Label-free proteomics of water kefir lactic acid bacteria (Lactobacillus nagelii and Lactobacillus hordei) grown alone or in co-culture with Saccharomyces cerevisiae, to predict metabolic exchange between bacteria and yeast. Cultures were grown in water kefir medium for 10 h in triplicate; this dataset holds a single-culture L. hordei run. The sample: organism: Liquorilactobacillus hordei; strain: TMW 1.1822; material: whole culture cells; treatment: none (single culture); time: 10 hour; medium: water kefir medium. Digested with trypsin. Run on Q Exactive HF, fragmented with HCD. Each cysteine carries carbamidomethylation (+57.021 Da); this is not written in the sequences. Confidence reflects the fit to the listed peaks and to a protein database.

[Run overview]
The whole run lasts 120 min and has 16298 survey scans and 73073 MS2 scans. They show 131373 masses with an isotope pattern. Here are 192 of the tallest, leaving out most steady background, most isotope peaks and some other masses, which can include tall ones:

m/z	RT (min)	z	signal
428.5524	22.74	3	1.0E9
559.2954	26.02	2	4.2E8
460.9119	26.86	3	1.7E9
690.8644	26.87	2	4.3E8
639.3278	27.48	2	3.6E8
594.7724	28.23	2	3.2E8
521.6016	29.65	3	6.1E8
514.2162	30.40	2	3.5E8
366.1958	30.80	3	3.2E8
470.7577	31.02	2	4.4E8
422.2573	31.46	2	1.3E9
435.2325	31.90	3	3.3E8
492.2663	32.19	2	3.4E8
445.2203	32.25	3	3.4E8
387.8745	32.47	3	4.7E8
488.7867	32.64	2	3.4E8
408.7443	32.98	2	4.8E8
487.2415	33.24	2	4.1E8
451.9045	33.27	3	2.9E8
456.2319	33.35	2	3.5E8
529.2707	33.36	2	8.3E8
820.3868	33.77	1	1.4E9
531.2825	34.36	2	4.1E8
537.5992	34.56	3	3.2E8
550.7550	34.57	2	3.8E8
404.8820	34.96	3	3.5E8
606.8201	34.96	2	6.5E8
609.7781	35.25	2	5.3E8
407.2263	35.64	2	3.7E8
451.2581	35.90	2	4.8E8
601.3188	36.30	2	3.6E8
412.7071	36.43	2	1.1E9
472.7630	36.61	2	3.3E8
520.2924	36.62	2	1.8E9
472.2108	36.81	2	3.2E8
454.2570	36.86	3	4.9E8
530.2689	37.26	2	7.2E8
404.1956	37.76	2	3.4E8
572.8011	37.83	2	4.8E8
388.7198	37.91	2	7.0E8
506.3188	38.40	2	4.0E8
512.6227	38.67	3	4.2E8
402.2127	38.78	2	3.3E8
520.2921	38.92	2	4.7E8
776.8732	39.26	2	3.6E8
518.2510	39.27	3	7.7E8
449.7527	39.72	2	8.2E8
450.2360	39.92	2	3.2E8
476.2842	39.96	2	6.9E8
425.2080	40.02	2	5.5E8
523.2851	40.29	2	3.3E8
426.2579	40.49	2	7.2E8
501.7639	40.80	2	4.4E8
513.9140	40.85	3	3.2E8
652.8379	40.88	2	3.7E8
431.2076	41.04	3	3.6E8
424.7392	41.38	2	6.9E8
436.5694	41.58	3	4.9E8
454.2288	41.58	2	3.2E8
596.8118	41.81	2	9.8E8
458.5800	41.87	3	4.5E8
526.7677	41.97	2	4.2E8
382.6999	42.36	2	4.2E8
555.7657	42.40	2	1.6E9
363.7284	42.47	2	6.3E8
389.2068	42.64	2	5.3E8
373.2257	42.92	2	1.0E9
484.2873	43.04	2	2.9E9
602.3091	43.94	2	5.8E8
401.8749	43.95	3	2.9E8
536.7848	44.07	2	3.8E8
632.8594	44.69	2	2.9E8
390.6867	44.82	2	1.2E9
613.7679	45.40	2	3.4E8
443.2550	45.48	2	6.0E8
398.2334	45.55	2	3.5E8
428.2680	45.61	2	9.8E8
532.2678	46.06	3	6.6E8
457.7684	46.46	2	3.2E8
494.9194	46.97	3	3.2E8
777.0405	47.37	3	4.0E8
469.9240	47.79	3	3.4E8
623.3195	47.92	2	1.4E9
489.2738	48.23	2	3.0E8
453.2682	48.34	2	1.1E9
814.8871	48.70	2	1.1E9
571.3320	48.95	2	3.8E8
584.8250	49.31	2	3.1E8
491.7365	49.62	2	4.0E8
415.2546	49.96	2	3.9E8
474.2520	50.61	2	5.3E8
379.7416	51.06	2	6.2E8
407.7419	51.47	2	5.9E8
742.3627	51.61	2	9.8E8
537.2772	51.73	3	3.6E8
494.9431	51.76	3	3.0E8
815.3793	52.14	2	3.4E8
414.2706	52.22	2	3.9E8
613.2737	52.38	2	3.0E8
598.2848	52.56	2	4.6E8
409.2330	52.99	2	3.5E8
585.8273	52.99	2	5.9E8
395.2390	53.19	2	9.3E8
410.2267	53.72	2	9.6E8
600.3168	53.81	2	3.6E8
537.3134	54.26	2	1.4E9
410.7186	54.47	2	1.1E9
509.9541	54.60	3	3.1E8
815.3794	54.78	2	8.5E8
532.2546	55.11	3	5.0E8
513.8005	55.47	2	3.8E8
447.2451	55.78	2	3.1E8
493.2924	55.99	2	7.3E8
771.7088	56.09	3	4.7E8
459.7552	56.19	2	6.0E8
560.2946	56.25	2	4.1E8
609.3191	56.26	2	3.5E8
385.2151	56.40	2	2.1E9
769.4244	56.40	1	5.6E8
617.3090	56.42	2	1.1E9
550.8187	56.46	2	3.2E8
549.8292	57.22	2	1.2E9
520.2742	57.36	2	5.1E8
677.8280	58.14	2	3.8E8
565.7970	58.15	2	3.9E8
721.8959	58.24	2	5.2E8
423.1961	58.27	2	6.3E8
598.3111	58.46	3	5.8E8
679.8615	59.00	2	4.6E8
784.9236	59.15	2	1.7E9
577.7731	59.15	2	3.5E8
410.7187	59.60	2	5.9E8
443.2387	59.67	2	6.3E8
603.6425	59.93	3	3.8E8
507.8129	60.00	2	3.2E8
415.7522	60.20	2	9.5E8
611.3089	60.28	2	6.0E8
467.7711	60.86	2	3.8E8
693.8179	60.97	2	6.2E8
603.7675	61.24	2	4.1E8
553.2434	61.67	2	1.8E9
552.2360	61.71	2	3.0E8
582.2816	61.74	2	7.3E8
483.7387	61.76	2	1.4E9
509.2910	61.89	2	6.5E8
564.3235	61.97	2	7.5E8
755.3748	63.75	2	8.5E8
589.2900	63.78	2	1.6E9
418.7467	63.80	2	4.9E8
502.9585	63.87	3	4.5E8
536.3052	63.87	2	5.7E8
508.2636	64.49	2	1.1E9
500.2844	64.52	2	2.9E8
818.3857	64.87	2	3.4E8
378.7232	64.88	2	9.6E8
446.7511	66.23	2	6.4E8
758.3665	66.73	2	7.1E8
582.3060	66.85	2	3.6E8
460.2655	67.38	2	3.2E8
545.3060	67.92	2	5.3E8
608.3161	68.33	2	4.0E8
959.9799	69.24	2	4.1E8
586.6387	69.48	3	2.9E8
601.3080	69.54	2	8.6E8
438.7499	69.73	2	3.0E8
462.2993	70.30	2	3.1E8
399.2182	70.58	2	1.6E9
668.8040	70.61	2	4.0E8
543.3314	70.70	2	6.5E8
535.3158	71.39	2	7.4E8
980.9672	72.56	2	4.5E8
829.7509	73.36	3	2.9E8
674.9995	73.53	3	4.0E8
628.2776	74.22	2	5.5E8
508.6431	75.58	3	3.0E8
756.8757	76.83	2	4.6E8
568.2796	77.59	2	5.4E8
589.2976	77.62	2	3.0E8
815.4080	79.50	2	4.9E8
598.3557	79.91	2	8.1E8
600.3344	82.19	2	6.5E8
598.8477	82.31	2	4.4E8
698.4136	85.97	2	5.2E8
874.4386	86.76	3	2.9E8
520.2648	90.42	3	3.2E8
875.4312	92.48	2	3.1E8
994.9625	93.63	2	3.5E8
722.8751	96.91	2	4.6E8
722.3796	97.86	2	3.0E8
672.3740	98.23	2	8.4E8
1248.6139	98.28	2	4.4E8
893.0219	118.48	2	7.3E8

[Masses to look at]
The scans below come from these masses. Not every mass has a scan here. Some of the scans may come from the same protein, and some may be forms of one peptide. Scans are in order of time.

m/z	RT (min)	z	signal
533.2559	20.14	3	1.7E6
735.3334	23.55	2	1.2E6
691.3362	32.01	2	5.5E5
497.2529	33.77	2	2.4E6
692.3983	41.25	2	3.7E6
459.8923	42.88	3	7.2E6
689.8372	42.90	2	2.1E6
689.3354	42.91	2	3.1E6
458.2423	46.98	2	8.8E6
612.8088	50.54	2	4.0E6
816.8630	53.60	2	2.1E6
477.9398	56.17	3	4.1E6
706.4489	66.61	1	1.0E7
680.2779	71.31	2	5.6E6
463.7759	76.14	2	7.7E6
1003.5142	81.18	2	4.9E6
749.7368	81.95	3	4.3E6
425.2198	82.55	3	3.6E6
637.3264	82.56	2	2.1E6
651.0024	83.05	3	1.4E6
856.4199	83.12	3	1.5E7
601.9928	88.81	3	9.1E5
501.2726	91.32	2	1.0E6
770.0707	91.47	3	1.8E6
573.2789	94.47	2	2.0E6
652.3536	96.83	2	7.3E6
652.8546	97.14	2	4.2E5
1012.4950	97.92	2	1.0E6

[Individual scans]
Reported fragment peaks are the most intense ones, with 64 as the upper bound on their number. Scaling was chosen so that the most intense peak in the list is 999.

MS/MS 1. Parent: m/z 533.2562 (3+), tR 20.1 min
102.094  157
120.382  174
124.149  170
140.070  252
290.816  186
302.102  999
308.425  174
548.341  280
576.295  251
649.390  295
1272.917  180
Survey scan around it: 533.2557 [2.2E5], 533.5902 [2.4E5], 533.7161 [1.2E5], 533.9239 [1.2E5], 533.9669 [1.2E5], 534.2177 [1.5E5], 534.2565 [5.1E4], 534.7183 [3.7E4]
Assignment: ETTDTGENTTSVSKK 60%
From: Regulatory protein YycH domain-containing protein (BSQ49_00165, A0A3Q8CJD3, Liquorilactobacillus hordei), if the peptide is right
Explained peaks:
548.341: y5
576.295: y11 2+
649.390: y6

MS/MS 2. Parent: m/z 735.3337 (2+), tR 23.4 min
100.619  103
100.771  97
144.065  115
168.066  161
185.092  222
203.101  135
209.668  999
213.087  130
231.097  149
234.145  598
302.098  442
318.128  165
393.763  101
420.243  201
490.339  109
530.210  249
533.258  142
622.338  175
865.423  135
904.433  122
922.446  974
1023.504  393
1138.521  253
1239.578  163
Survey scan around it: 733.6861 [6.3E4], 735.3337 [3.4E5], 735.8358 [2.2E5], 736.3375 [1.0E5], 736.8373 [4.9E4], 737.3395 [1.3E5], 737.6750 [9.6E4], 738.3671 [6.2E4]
Assignment: ETTDTGENTTSVSK 99%
From: Regulatory protein YycH domain-containing protein (BSQ49_00165, A0A3Q8CJD3, Liquorilactobacillus hordei)
Explained peaks:
203.101: a2
213.087: b2-H2O
231.097: b2
234.145: y2
318.128: int TTD
420.243: y4
530.210: b5-H2O
622.338: y6
865.423: y8
904.433: y9-H2O
922.446: y9
1023.504: y10
1138.521: y11
1239.578: y12

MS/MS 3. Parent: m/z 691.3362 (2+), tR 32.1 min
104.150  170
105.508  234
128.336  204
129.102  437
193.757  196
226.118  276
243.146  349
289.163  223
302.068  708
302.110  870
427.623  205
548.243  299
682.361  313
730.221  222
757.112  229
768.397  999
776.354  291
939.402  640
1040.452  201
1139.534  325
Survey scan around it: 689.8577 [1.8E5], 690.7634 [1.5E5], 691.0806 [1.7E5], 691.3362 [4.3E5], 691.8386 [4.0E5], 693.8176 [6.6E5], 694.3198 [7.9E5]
Assignment: NKTVYLDGSDNR 90%
From: Regulatory protein YycH domain-containing protein (BSQ49_00165, A0A3Q8CJD3, Liquorilactobacillus hordei)
Explained peaks:
226.118: b2-NH3
243.146: b2
289.163: y2
548.243: y5
776.354: y7
1139.534: y10

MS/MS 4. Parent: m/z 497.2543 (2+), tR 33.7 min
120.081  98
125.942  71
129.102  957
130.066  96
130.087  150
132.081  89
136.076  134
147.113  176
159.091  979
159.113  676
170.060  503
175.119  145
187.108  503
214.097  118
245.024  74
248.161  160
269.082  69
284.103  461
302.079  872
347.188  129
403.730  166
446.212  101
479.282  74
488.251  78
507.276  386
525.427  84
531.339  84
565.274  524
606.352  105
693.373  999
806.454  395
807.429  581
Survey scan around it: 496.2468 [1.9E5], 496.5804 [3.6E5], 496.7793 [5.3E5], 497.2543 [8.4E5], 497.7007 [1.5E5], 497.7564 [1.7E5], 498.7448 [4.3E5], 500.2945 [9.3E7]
Assignment: WNSVSTATK 99%
From: Regulatory protein YycH domain-containing protein (BSQ49_00165, A0A3Q8CJD3, Liquorilactobacillus hordei)
Explained peaks:
129.102: y1-H2O
130.087: y1-NH3
147.113: y1
159.091: imm W
159.113: int SV-CO
187.108: int SV
248.161: y2
284.103: b2-NH3
347.188: y7 2+
488.251: p-H2O 2+
507.276: y5
606.352: y6
693.373: y7
807.429: y8

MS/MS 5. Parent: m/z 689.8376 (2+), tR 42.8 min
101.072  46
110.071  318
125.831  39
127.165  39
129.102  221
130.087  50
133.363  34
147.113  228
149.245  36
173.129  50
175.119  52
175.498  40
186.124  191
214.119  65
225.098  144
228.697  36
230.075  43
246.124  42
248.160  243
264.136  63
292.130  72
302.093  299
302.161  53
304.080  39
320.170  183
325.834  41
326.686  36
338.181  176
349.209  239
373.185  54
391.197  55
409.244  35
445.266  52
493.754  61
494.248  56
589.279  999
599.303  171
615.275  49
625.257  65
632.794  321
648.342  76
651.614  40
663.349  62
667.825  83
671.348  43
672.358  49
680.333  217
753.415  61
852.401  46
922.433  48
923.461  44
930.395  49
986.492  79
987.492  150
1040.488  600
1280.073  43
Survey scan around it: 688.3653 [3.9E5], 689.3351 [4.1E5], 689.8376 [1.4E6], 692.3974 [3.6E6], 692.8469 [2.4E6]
Assignment: ISHGDDFASVTTK isolated at M+1 99%
From: Histidine phosphatase family protein (BSQ49_09980, A0A3Q8CE84, Liquorilactobacillus hordei)
Explained peaks:
110.071: imm H
129.102: y1-H2O
130.087: y1-NH3
147.113: y1
173.129: a2
225.098: int SH
248.160: y2
320.170: b3-H2O
338.181: b3
349.209: y3
589.279: y11 2+
625.257: b6
632.794: y12 2+
680.333: p-H2O 2+
753.415: y7
930.395: b9
1040.488: y10

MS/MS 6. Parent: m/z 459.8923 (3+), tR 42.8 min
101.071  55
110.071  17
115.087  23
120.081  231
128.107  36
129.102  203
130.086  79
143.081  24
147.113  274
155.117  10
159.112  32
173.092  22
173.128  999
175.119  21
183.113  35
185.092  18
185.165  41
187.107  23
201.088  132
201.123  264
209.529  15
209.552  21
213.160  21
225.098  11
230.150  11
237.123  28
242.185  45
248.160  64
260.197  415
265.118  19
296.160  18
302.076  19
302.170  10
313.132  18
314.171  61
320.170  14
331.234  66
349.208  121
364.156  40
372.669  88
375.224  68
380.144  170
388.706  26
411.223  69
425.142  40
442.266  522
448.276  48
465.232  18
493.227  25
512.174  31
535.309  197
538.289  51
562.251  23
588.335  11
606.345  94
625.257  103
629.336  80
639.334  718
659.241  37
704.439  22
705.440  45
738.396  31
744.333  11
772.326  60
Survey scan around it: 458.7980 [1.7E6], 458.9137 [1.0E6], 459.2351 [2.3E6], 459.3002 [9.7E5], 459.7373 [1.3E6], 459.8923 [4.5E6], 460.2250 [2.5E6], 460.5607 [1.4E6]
Assignment: ISHGDDFASVTTK 99%
From: Histidine phosphatase family protein (BSQ49_09980, A0A3Q8CE84, Liquorilactobacillus hordei)
Explained peaks:
110.071: imm H
120.081: imm F
129.102: y1-H2O
130.086: y1-NH3
147.113: y1
159.112: int SV-CO
173.128: a2
183.113: b2-H2O
187.107: int SV
201.123: b2
225.098: int SH
230.150: y2-H2O
248.160: y2
302.170: int VTT
313.132: b6 2+
320.170: b3-H2O
349.208: y3
425.142: int HGDD
448.276: y4
535.309: y5
588.335: y6-H2O
606.345: y6
625.257: b6
744.333: a7
772.326: b7

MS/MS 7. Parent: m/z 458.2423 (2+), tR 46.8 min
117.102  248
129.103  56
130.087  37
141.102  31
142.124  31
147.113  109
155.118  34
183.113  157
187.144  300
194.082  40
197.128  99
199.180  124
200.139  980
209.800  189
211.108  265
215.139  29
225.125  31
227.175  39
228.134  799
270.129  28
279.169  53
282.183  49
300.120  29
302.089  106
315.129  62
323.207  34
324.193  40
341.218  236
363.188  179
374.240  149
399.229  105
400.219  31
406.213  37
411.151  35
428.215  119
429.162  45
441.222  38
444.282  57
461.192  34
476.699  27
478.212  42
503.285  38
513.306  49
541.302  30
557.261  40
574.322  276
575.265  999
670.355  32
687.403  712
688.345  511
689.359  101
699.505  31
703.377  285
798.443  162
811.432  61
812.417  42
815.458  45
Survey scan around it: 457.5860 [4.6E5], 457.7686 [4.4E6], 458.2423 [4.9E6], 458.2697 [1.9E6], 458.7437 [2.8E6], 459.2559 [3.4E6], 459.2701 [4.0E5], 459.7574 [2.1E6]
Assignment: NLLPDSEK 99%
From: Histidine phosphatase family protein (BSQ49_09980, A0A3Q8CE84, Liquorilactobacillus hordei)
Explained peaks:
129.103: y1-H2O
130.087: y1-NH3
147.113: y1
199.180: int LL-CO
200.139: a2
211.108: b2-NH3
227.175: int LL
228.134: b2
300.120: int PDS
323.207: b3-H2O
324.193: b3-NH3
341.218: b3
363.188: y3
429.162: int PDSE
461.192: y4-NH3
478.212: y4
557.261: y5-H2O
575.265: y5
688.345: y6
Looks chimeric with: VQLAENIK (2+, m/z 457.77): y3 374.240, y4 503.285, y5 574.322, y6 687.403, y7 815.458

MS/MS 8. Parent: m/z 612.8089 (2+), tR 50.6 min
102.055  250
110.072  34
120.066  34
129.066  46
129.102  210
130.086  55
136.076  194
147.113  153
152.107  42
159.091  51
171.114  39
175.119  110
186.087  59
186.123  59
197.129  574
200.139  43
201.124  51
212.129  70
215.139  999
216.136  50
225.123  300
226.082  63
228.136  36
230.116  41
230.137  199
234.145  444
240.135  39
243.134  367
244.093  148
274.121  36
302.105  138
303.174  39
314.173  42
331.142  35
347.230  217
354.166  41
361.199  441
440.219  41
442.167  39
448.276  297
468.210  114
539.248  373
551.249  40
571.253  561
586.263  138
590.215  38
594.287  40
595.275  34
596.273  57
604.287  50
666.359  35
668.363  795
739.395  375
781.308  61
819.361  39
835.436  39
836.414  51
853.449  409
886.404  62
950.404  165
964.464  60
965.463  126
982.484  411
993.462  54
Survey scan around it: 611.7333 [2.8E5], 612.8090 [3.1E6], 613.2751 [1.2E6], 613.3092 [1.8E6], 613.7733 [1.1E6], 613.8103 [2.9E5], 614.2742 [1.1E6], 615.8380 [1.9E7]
Assignment: ELENAGYTLSK 99%
From: Regulatory protein YycH domain-containing protein (BSQ49_00165, A0A3Q8CJD3, Liquorilactobacillus hordei)
Explained peaks:
102.055: a1
129.066: int AG
129.102: y1-H2O
130.086: y1-NH3
136.076: imm Y
147.113: y1
186.087: int NA
201.124: int LS
215.139: a2
216.136: y2-H2O
225.123: b2-H2O
226.082: int EN-H2O
234.145: y2
243.134: b2
244.093: int EN
347.230: y3
354.166: b3-H2O
361.199: y7-H2O 2+
448.276: y4
468.210: b4-H2O
539.248: b5-H2O
596.273: b6-H2O
668.363: y6
739.395: y7
835.436: y8-H2O
836.414: y8-NH3
853.449: y8
964.464: y9-H2O
965.463: y9-NH3
982.484: y9

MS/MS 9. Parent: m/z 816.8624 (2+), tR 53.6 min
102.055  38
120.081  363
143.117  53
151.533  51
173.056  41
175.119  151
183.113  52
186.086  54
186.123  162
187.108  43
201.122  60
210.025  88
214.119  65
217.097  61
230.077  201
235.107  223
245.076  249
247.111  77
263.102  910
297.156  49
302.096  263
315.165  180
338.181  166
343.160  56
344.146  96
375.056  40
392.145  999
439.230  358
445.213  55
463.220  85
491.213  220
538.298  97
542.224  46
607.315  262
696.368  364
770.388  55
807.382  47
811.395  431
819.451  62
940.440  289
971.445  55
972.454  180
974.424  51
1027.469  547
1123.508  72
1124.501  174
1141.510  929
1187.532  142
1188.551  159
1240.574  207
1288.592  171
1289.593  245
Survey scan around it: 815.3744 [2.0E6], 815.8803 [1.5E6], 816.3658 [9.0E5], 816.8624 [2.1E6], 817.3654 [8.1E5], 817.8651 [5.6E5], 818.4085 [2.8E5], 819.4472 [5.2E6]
Assignment: FDEVNSEDGTVTYR isolated at M+1 99%
From: Regulatory protein YycH domain-containing protein (BSQ49_00165, A0A3Q8CJD3, Liquorilactobacillus hordei)
Explained peaks:
102.055: imm E
120.081: imm F
173.056: int DG
175.119: y1
183.113: int TV-H2O
186.123: int VN-CO
201.122: int TV
214.119: int VN
235.107: a2
245.076: int DE
263.102: b2
302.096: int EDG
338.181: y2
343.160: int EVN
344.146: int DEV
392.145: b3
439.230: y3
463.220: a4
491.213: b4
538.298: y4
696.368: y6
811.395: y7
940.440: y8
1027.469: y9
1123.508: y10-H2O
1141.510: y10
1240.574: y11

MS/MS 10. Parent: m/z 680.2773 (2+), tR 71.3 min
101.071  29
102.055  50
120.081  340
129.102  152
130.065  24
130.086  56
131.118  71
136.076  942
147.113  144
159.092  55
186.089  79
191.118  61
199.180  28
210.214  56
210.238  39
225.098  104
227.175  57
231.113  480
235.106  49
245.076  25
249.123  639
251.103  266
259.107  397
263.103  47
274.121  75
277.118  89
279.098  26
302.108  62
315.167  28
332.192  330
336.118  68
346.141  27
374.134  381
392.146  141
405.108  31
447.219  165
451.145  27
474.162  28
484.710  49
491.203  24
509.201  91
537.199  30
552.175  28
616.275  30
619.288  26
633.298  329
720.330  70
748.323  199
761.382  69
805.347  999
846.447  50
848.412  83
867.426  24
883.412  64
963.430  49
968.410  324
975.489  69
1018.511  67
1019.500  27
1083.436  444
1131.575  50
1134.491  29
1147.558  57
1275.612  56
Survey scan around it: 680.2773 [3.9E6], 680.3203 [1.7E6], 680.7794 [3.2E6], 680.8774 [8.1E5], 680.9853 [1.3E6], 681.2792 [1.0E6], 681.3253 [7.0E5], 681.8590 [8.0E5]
Assignment: EFDYGDWDGQK 99%
From: Histidine phosphatase family protein (BSQ49_09980, A0A3Q8CE84, Liquorilactobacillus hordei)
Explained peaks:
101.071: imm Q
102.055: a1
120.081: imm F
129.102: y1-H2O
130.086: y1-NH3
136.076: imm Y
147.113: y1
159.092: imm W
186.089: int GQ
235.106: int FD-CO
249.123: a2
251.103: int DY-CO
259.107: b2-H2O
263.103: int FD
277.118: b2
279.098: int DY
315.167: y3-NH3
332.192: y3
336.118: int DYG
374.134: b3-H2O
392.146: b3
447.219: y4
451.145: int DYGD
474.162: int GDWD
484.710: y8 2+
537.199: b4-H2O
616.275: y5-NH3
633.298: y5
748.323: y6
805.347: y7
968.410: y8
1083.436: y9
Looks chimeric with: ICDEFVQEGLSEEEARK (3+, m/z 680.32): b2 274.121, y6 761.382, y7 848.412, y9 1018.511, y10 1147.558, y11 1275.612

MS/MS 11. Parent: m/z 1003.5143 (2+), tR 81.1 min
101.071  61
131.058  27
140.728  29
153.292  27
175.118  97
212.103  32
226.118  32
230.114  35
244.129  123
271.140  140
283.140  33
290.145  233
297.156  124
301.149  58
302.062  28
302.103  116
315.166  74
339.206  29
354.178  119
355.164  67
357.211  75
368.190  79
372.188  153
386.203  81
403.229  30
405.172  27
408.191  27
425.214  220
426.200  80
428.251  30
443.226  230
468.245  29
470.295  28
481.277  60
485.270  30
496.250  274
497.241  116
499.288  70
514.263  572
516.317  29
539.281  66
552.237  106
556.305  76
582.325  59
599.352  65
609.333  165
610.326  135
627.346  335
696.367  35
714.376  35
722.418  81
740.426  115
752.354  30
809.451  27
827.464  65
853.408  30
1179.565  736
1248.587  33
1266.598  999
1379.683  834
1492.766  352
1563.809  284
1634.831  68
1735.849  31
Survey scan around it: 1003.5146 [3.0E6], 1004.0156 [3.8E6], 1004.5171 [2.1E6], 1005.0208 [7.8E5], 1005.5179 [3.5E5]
Assignment: AAQTAAIISPQTTTVFDDR 99%
From: Histidine phosphatase family protein (BSQ49_09980, A0A3Q8CE84, Liquorilactobacillus hordei)
Explained peaks:
101.071: imm Q
175.118: y1
212.103: int QT-H2O
226.118: int PQ
230.114: int QT
244.129: int TAA
271.140: b3
283.140: int AQT-H2O
290.145: y2
301.149: int AQT
354.178: b4-H2O
355.164: b4-NH3
357.211: int TAAI
372.188: b4
405.172: y3
425.214: b5-H2O
426.200: b5-NH3
443.226: b5
496.250: b6-H2O
497.241: b6-NH3
514.263: b6
552.237: y4
599.352: a7
609.333: b7-H2O
610.326: b7-NH3
627.346: b7
722.418: b8-H2O
740.426: b8
752.354: y6
809.451: b9-H2O
827.464: b9
853.408: y7
1179.565: y10
1248.587: y11-H2O
1266.598: y11
1379.683: y12
1492.766: y13
1563.809: y14
1634.831: y15

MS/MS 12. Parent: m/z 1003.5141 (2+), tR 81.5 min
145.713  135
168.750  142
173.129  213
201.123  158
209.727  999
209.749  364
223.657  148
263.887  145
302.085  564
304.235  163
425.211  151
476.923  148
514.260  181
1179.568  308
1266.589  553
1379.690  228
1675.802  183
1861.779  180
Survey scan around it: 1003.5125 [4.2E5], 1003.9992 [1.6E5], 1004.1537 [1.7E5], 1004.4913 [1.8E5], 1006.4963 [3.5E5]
The same precursor as scan 11 and at about the same time. The peaks in common include that scan's b6, y10, y11 and y12.
Assignment: AAQTAAIISPQTTTVFDDR 60%
From: Histidine phosphatase family protein (BSQ49_09980, A0A3Q8CE84, Liquorilactobacillus hordei), if the peptide is right
Explained peaks:
425.211: b5-H2O
514.260: b6
1179.568: y10
1266.589: y11
1379.690: y12

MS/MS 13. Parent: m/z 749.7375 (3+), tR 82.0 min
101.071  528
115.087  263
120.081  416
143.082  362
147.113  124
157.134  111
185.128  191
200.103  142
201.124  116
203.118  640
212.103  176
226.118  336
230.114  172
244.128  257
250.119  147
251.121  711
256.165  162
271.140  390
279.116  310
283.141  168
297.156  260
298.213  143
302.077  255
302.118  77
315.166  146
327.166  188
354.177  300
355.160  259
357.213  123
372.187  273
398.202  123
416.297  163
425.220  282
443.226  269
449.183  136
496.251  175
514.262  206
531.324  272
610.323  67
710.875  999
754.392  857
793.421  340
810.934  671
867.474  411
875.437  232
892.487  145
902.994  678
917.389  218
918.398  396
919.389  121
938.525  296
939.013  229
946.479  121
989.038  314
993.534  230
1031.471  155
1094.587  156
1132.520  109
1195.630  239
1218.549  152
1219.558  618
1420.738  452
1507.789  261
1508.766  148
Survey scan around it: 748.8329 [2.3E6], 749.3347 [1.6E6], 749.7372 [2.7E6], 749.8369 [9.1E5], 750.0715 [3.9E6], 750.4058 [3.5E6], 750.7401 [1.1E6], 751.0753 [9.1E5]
Against scan 11, the neutral mass is about 241.18 Da heavier. Recurring here: scan 11's b3, b4, b5 and b6. Moved by the same mass: that scan's y1 to 416.297 (y3 here), y2 to 531.324 (y4 here), y4 to 793.421 (y6 here), y6 to 993.534 (y8 here), y7 to 1094.587 (y9 here).
Assignment: AAQTAAIISPQTTTVFDDRLK 99%
From: Histidine phosphatase family protein (BSQ49_09980, A0A3Q8CE84, Liquorilactobacillus hordei)
Explained peaks:
101.071: imm Q
115.087: a2
120.081: imm F
143.082: b2
147.113: y1
157.134: int AI-CO
185.128: int AI
200.103: int AQ
201.124: int IS
212.103: int QT-H2O
226.118: int PQ
230.114: int QT
244.128: int TAA
256.165: int AAI
271.140: b3
298.213: int AII
315.166: y5-NH3 2+
327.166: int PQT
354.177: b4-H2O
355.160: b4-NH3
357.213: int TAAI
372.187: b4
416.297: y3
425.220: b5-H2O
443.226: b5
496.251: b6-H2O
514.262: b6
531.324: y4
610.323: b7-NH3
710.875: y12 2+
754.392: y13 2+
793.421: y6
810.934: y14 2+
867.474: y15 2+
892.487: y7
902.994: y16 2+
989.038: y18 2+
993.534: y8
1094.587: y9
1195.630: y10
1420.738: y12
1507.789: y13

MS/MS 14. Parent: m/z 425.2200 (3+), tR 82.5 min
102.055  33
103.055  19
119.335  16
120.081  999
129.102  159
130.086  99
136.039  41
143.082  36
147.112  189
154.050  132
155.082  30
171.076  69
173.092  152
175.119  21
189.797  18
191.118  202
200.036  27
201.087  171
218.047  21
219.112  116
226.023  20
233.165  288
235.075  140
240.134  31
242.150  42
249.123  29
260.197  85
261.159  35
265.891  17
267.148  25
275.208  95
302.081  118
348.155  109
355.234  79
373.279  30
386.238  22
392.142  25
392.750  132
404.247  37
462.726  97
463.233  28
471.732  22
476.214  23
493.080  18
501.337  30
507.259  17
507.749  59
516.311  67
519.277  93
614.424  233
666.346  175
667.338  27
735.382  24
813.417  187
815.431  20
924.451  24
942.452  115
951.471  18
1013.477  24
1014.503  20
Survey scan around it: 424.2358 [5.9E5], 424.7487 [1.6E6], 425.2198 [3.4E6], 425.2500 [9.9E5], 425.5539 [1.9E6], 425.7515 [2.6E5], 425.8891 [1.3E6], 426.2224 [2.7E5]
Assignment: LFAEFFDEKK 99%
From: Histidine phosphatase family protein (BSQ49_09980, A0A3Q8CE84, Liquorilactobacillus hordei)
Explained peaks:
102.055: imm E
120.081: imm F
129.102: y1-H2O
130.086: y1-NH3
147.112: y1
173.092: int AE-CO
191.118: int FA-CO
201.087: int AE
219.112: int FA
233.165: a2
261.159: b2
275.208: y2
348.155: int FAE
386.238: y3-H2O
392.142: int FDE
404.247: y3
462.726: y7-H2O 2+
471.732: y7 2+
519.277: y4
666.346: y5
813.417: y6
924.451: y7-H2O
942.452: y7
Looks chimeric with: SM[Oxidation]LQLLK (2+, m/z 424.75): b2 235.075, y2 260.197, y3 373.279, b4 476.214, y4 501.337, y5 614.424

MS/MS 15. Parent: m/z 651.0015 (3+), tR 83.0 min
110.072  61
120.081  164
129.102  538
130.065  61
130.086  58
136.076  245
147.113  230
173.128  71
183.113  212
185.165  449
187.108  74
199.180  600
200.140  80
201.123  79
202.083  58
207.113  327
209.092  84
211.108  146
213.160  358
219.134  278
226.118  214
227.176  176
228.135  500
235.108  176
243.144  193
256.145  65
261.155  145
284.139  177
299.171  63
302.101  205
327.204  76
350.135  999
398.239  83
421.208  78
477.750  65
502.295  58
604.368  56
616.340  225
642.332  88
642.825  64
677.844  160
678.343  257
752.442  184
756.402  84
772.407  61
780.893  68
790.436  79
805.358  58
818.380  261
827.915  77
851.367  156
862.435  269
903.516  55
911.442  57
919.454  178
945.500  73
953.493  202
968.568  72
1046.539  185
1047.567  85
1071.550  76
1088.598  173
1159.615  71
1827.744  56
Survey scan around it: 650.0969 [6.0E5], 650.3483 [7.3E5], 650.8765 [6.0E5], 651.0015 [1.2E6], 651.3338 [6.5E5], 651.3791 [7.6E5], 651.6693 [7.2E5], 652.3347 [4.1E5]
Assignment: LNYYTHLTESLNQLNK 99%
From: Regulatory protein YycH domain-containing protein (BSQ49_00165, A0A3Q8CJD3, Liquorilactobacillus hordei)
Explained peaks:
110.072: imm H
129.102: y1-H2O
130.086: y1-NH3
136.076: imm Y
147.113: y1
200.140: a2
211.108: b2-NH3
228.135: b2
243.144: y2-H2O
261.155: y2
502.295: y4
616.340: y5
780.893: y13 2+
862.435: y14 2+
919.454: y15 2+
945.500: y8
1046.539: y9
1159.615: y10

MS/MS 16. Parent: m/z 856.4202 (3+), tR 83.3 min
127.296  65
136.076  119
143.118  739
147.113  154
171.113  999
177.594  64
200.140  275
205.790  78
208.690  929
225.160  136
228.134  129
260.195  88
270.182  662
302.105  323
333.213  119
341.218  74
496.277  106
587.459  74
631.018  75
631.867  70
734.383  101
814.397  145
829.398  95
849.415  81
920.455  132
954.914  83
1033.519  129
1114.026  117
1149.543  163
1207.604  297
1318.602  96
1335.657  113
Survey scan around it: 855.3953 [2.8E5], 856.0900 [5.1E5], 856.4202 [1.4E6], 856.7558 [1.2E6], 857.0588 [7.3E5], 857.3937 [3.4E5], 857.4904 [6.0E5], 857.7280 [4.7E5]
Assignment: AVVAGNFDEQSLQSSLADTHYSVK isolated at M+1 90%
Explained peaks:
136.076: imm Y
143.118: a2
147.113: y1
171.113: b2
228.134: int VAG
270.182: b3
333.213: y3
341.218: b4
496.277: y4
734.383: y6
849.415: y7
920.455: y8
1033.519: y9
1207.604: y11
1335.657: y12

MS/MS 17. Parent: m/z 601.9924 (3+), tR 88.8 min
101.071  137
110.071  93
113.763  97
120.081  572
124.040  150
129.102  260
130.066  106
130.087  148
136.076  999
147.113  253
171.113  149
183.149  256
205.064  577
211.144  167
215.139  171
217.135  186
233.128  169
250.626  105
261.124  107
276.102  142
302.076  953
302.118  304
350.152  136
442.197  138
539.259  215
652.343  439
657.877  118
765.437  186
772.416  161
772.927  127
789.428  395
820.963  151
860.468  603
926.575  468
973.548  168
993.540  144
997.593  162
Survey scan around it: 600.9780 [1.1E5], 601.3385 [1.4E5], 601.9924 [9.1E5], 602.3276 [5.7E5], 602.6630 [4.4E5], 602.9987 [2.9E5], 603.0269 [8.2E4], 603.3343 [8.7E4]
Assignment: YPTQDILIASHGFTIK 90%
From: Histidine phosphatase family protein (BSQ49_09980, A0A3Q8CE84, Liquorilactobacillus hordei)
Explained peaks:
101.071: imm Q
110.071: imm H
120.081: imm F
129.102: y1-H2O
130.087: y1-NH3
136.076: imm Y
147.113: y1
215.139: int TI
233.128: a2
261.124: b2
442.197: int PTQD
657.877: y12 2+
789.428: y7
820.963: y15 2+
860.468: y8
973.548: y9

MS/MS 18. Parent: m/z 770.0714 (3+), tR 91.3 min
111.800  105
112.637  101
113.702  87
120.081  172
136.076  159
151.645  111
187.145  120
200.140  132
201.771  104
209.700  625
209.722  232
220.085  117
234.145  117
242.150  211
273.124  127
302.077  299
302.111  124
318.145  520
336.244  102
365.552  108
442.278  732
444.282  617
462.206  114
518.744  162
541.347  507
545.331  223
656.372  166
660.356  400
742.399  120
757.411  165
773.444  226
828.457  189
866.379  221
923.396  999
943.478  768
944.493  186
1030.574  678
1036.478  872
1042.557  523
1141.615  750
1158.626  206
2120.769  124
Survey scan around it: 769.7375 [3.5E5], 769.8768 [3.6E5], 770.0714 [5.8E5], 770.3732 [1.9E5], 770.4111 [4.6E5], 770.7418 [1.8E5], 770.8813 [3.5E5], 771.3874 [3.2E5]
Assignment: HGQSEANAAGILQGSLIDTPLSK isolated at M+1 90%
From: Histidine phosphatase family protein (BSQ49_09980, A0A3Q8CE84, Liquorilactobacillus hordei)
Explained peaks:
234.145: y2
242.150: int LQ
444.282: y4
462.206: b10 2+
518.744: b11 2+
545.331: y5
660.356: y6
773.444: y7
866.379: b9
923.396: b10
1030.574: y10
1036.478: b11
1141.615: y11-NH3
1158.626: y11

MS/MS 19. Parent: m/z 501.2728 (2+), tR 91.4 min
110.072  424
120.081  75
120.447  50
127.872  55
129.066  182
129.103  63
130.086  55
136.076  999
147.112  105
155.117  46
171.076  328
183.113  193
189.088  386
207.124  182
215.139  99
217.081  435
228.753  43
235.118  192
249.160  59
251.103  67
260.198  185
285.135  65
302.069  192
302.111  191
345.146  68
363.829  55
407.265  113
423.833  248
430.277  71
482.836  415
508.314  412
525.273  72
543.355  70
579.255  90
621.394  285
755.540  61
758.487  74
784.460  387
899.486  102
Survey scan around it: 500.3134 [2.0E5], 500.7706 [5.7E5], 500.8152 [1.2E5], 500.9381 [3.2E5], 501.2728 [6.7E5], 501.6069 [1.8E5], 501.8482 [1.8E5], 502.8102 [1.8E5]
Assignment: TDYLTFLK isolated at M+1 99%
From: Regulatory protein YycH domain-containing protein (BSQ49_00165, A0A3Q8CJD3, Liquorilactobacillus hordei)
Explained peaks:
120.081: imm F
129.103: y1-H2O
130.086: y1-NH3
136.076: imm Y
147.112: y1
189.088: a2
215.139: int LT
217.081: b2
260.198: y2
407.265: y3
508.314: y4
525.273: int YLTF
621.394: y5
784.460: y6
899.486: y7

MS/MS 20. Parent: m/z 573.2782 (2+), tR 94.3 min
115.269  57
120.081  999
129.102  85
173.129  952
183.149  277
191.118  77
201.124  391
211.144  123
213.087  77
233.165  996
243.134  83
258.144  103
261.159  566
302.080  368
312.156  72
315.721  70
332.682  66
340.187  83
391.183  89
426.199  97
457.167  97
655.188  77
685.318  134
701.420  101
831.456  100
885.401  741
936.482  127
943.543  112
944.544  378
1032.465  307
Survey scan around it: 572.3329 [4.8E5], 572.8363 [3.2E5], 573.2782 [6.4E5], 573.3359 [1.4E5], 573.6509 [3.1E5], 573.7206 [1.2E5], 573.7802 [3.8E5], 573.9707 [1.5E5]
Relative to scan 14, this peptide measures about 128.10 Da lighter. Shared peaks include that scan's b2. Moved by the same mass: that scan's y4 to 391.183 (y3 here), y6 to 685.318 (y5 here).
Assignment: LFAEFFDEK 85%
From: Histidine phosphatase family protein (BSQ49_09980, A0A3Q8CE84, Liquorilactobacillus hordei)
Explained peaks:
120.081: imm F
129.102: y1-H2O
233.165: a2
258.144: y2-H2O
261.159: b2
391.183: y3
685.318: y5
885.401: y7
1032.465: y8

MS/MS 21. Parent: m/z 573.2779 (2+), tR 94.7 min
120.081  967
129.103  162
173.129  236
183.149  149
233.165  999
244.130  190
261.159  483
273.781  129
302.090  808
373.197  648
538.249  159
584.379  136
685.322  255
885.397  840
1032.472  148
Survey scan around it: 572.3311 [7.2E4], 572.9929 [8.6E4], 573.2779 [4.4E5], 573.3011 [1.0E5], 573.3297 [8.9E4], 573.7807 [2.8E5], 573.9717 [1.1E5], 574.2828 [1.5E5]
The same precursor as scan 20 and at about the same time. Recurring here: scan 20's b2, y5, y7 and y8.
Assignment: LFAEFFDEK 90%
From: Histidine phosphatase family protein (BSQ49_09980, A0A3Q8CE84, Liquorilactobacillus hordei)
Explained peaks:
120.081: imm F
129.103: y1-H2O
233.165: a2
261.159: b2
538.249: y4
685.322: y5
885.397: y7
1032.472: y8

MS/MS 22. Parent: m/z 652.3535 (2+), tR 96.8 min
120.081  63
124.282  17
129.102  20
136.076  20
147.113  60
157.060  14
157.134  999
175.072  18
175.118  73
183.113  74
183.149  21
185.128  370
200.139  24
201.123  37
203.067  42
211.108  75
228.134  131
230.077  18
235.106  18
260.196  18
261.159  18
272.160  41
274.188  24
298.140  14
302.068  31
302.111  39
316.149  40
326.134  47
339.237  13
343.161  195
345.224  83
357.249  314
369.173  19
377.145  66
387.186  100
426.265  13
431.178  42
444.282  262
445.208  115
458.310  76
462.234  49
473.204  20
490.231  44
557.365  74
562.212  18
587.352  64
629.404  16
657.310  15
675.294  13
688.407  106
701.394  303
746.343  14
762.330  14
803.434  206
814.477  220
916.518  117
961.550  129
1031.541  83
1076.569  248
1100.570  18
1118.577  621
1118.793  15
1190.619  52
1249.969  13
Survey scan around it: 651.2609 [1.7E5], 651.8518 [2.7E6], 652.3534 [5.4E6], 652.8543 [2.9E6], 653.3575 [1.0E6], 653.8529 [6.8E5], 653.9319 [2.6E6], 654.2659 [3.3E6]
Assignment: LNDFLNELAVR 99%
From: Histidine phosphatase family protein (BSQ49_09980, A0A3Q8CE84, Liquorilactobacillus hordei)
Explained peaks:
120.081: imm F
175.118: y1
200.139: a2
211.108: b2-NH3
228.134: b2
274.188: y2
326.134: b3-NH3
343.161: b3
345.224: y3
377.145: int NDF
458.310: y4
462.234: a4
473.204: b4-NH3
490.231: b4
587.352: y5
701.394: y6
814.477: y7
961.550: y8
1076.569: y9
1190.619: y10

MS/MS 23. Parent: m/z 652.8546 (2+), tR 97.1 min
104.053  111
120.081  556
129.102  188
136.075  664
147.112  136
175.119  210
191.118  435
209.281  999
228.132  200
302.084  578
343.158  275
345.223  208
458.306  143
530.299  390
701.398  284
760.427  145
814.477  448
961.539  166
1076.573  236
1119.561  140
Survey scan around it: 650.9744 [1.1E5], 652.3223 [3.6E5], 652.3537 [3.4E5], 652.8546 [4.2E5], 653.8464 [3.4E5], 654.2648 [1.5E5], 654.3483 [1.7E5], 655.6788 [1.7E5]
Assignment: LNDFLNELAVR isolated at M+1 99%
From: Histidine phosphatase family protein (BSQ49_09980, A0A3Q8CE84, Liquorilactobacillus hordei)
Explained peaks:
120.081: imm F
175.119: y1
228.132: b2
343.158: b3
345.223: y3
458.306: y4
701.398: y6
814.477: y7
961.539: y8
1076.573: y9

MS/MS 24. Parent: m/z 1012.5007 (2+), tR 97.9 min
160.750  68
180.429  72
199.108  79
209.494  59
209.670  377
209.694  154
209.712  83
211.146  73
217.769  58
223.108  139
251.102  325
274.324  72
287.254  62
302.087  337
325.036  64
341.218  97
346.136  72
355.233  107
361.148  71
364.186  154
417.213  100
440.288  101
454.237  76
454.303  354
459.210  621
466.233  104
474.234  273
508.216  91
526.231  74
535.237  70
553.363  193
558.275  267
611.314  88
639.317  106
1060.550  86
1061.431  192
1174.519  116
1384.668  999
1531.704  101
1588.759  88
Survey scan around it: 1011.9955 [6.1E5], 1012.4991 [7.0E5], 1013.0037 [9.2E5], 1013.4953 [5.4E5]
Assignment: SYIAGFPIISNDNYGTYK isolated at M+1 90%
From: Regulatory protein YycH domain-containing protein (BSQ49_00165, A0A3Q8CJD3, Liquorilactobacillus hordei)
Explained peaks:
223.108: a2
251.102: b2
364.186: b3
417.213: b4-H2O
474.234: b5-H2O
611.314: a6
639.317: b6
1384.668: y12
1588.759: y14

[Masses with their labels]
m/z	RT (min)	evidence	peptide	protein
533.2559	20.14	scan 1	ETTDTGENTTSVSKK (uncertain)	Regulatory protein YycH domain-containing protein (A0A3Q8CJD3), if the peptide is right
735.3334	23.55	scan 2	ETTDTGENTTSVSK	Regulatory protein YycH domain-containing protein (A0A3Q8CJD3)
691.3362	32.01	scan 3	NKTVYLDGSDNR	Regulatory protein YycH domain-containing protein (A0A3Q8CJD3)
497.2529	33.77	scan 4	WNSVSTATK	Regulatory protein YycH domain-containing protein (A0A3Q8CJD3)
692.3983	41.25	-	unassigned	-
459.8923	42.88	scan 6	ISHGDDFASVTTK	Histidine phosphatase family protein (A0A3Q8CE84)
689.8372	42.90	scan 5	ISHGDDFASVTTK isolated at M+1	Histidine phosphatase family protein (A0A3Q8CE84)
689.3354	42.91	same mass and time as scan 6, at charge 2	ISHGDDFASVTTK	Histidine phosphatase family protein (A0A3Q8CE84)
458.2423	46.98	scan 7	NLLPDSEK	Histidine phosphatase family protein (A0A3Q8CE84)
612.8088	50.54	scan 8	ELENAGYTLSK	Regulatory protein YycH domain-containing protein (A0A3Q8CJD3)
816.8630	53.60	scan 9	FDEVNSEDGTVTYR isolated at M+1	Regulatory protein YycH domain-containing protein (A0A3Q8CJD3)
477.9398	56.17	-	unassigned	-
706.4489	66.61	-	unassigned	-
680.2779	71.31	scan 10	EFDYGDWDGQK	Histidine phosphatase family protein (A0A3Q8CE84)
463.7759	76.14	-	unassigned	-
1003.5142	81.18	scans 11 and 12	AAQTAAIISPQTTTVFDDR	Histidine phosphatase family protein (A0A3Q8CE84)
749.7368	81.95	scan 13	AAQTAAIISPQTTTVFDDRLK	Histidine phosphatase family protein (A0A3Q8CE84)
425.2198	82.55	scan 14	LFAEFFDEKK	Histidine phosphatase family protein (A0A3Q8CE84)
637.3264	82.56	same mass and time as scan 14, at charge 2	LFAEFFDEKK	Histidine phosphatase family protein (A0A3Q8CE84)
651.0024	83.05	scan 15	LNYYTHLTESLNQLNK	Regulatory protein YycH domain-containing protein (A0A3Q8CJD3)
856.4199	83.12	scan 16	AVVAGNFDEQSLQSSLADTHYSVK isolated at M+1	-
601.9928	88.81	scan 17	YPTQDILIASHGFTIK	Histidine phosphatase family protein (A0A3Q8CE84)
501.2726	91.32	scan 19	TDYLTFLK isolated at M+1	Regulatory protein YycH domain-containing protein (A0A3Q8CJD3)
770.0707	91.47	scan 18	HGQSEANAAGILQGSLIDTPLSK isolated at M+1	Histidine phosphatase family protein (A0A3Q8CE84)
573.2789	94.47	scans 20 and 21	LFAEFFDEK	Histidine phosphatase family protein (A0A3Q8CE84)
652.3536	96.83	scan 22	LNDFLNELAVR	Histidine phosphatase family protein (A0A3Q8CE84)
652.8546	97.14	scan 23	LNDFLNELAVR isolated at M+1	Histidine phosphatase family protein (A0A3Q8CE84)
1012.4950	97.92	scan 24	SYIAGFPIISNDNYGTYK isolated at M+1	Regulatory protein YycH domain-containing protein (A0A3Q8CJD3)

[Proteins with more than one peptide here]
- Scans 2, 3, 4, 8, 9, 15, 19 and 24: 8 peptides of Regulatory protein YycH domain-containing protein (BSQ49_00165, A0A3Q8CJD3, Liquorilactobacillus hordei). These scans cover residues 39-52, 93-101, 107-114, 255-266, 300-315, 325-356 and 396-406 of its 450 residues. Scan 1 may belong here too.
- Scans 5, 6, 7, 10, 11, 13, 14, 17, 18, 20, 21, 22 and 23: 10 peptides of Histidine phosphatase family protein (BSQ49_09980, A0A3Q8CE84, Liquorilactobacillus hordei). These scans cover residues 9-31, 62-93 and 100-157 of its 201 residues. Scan 12 may belong here too.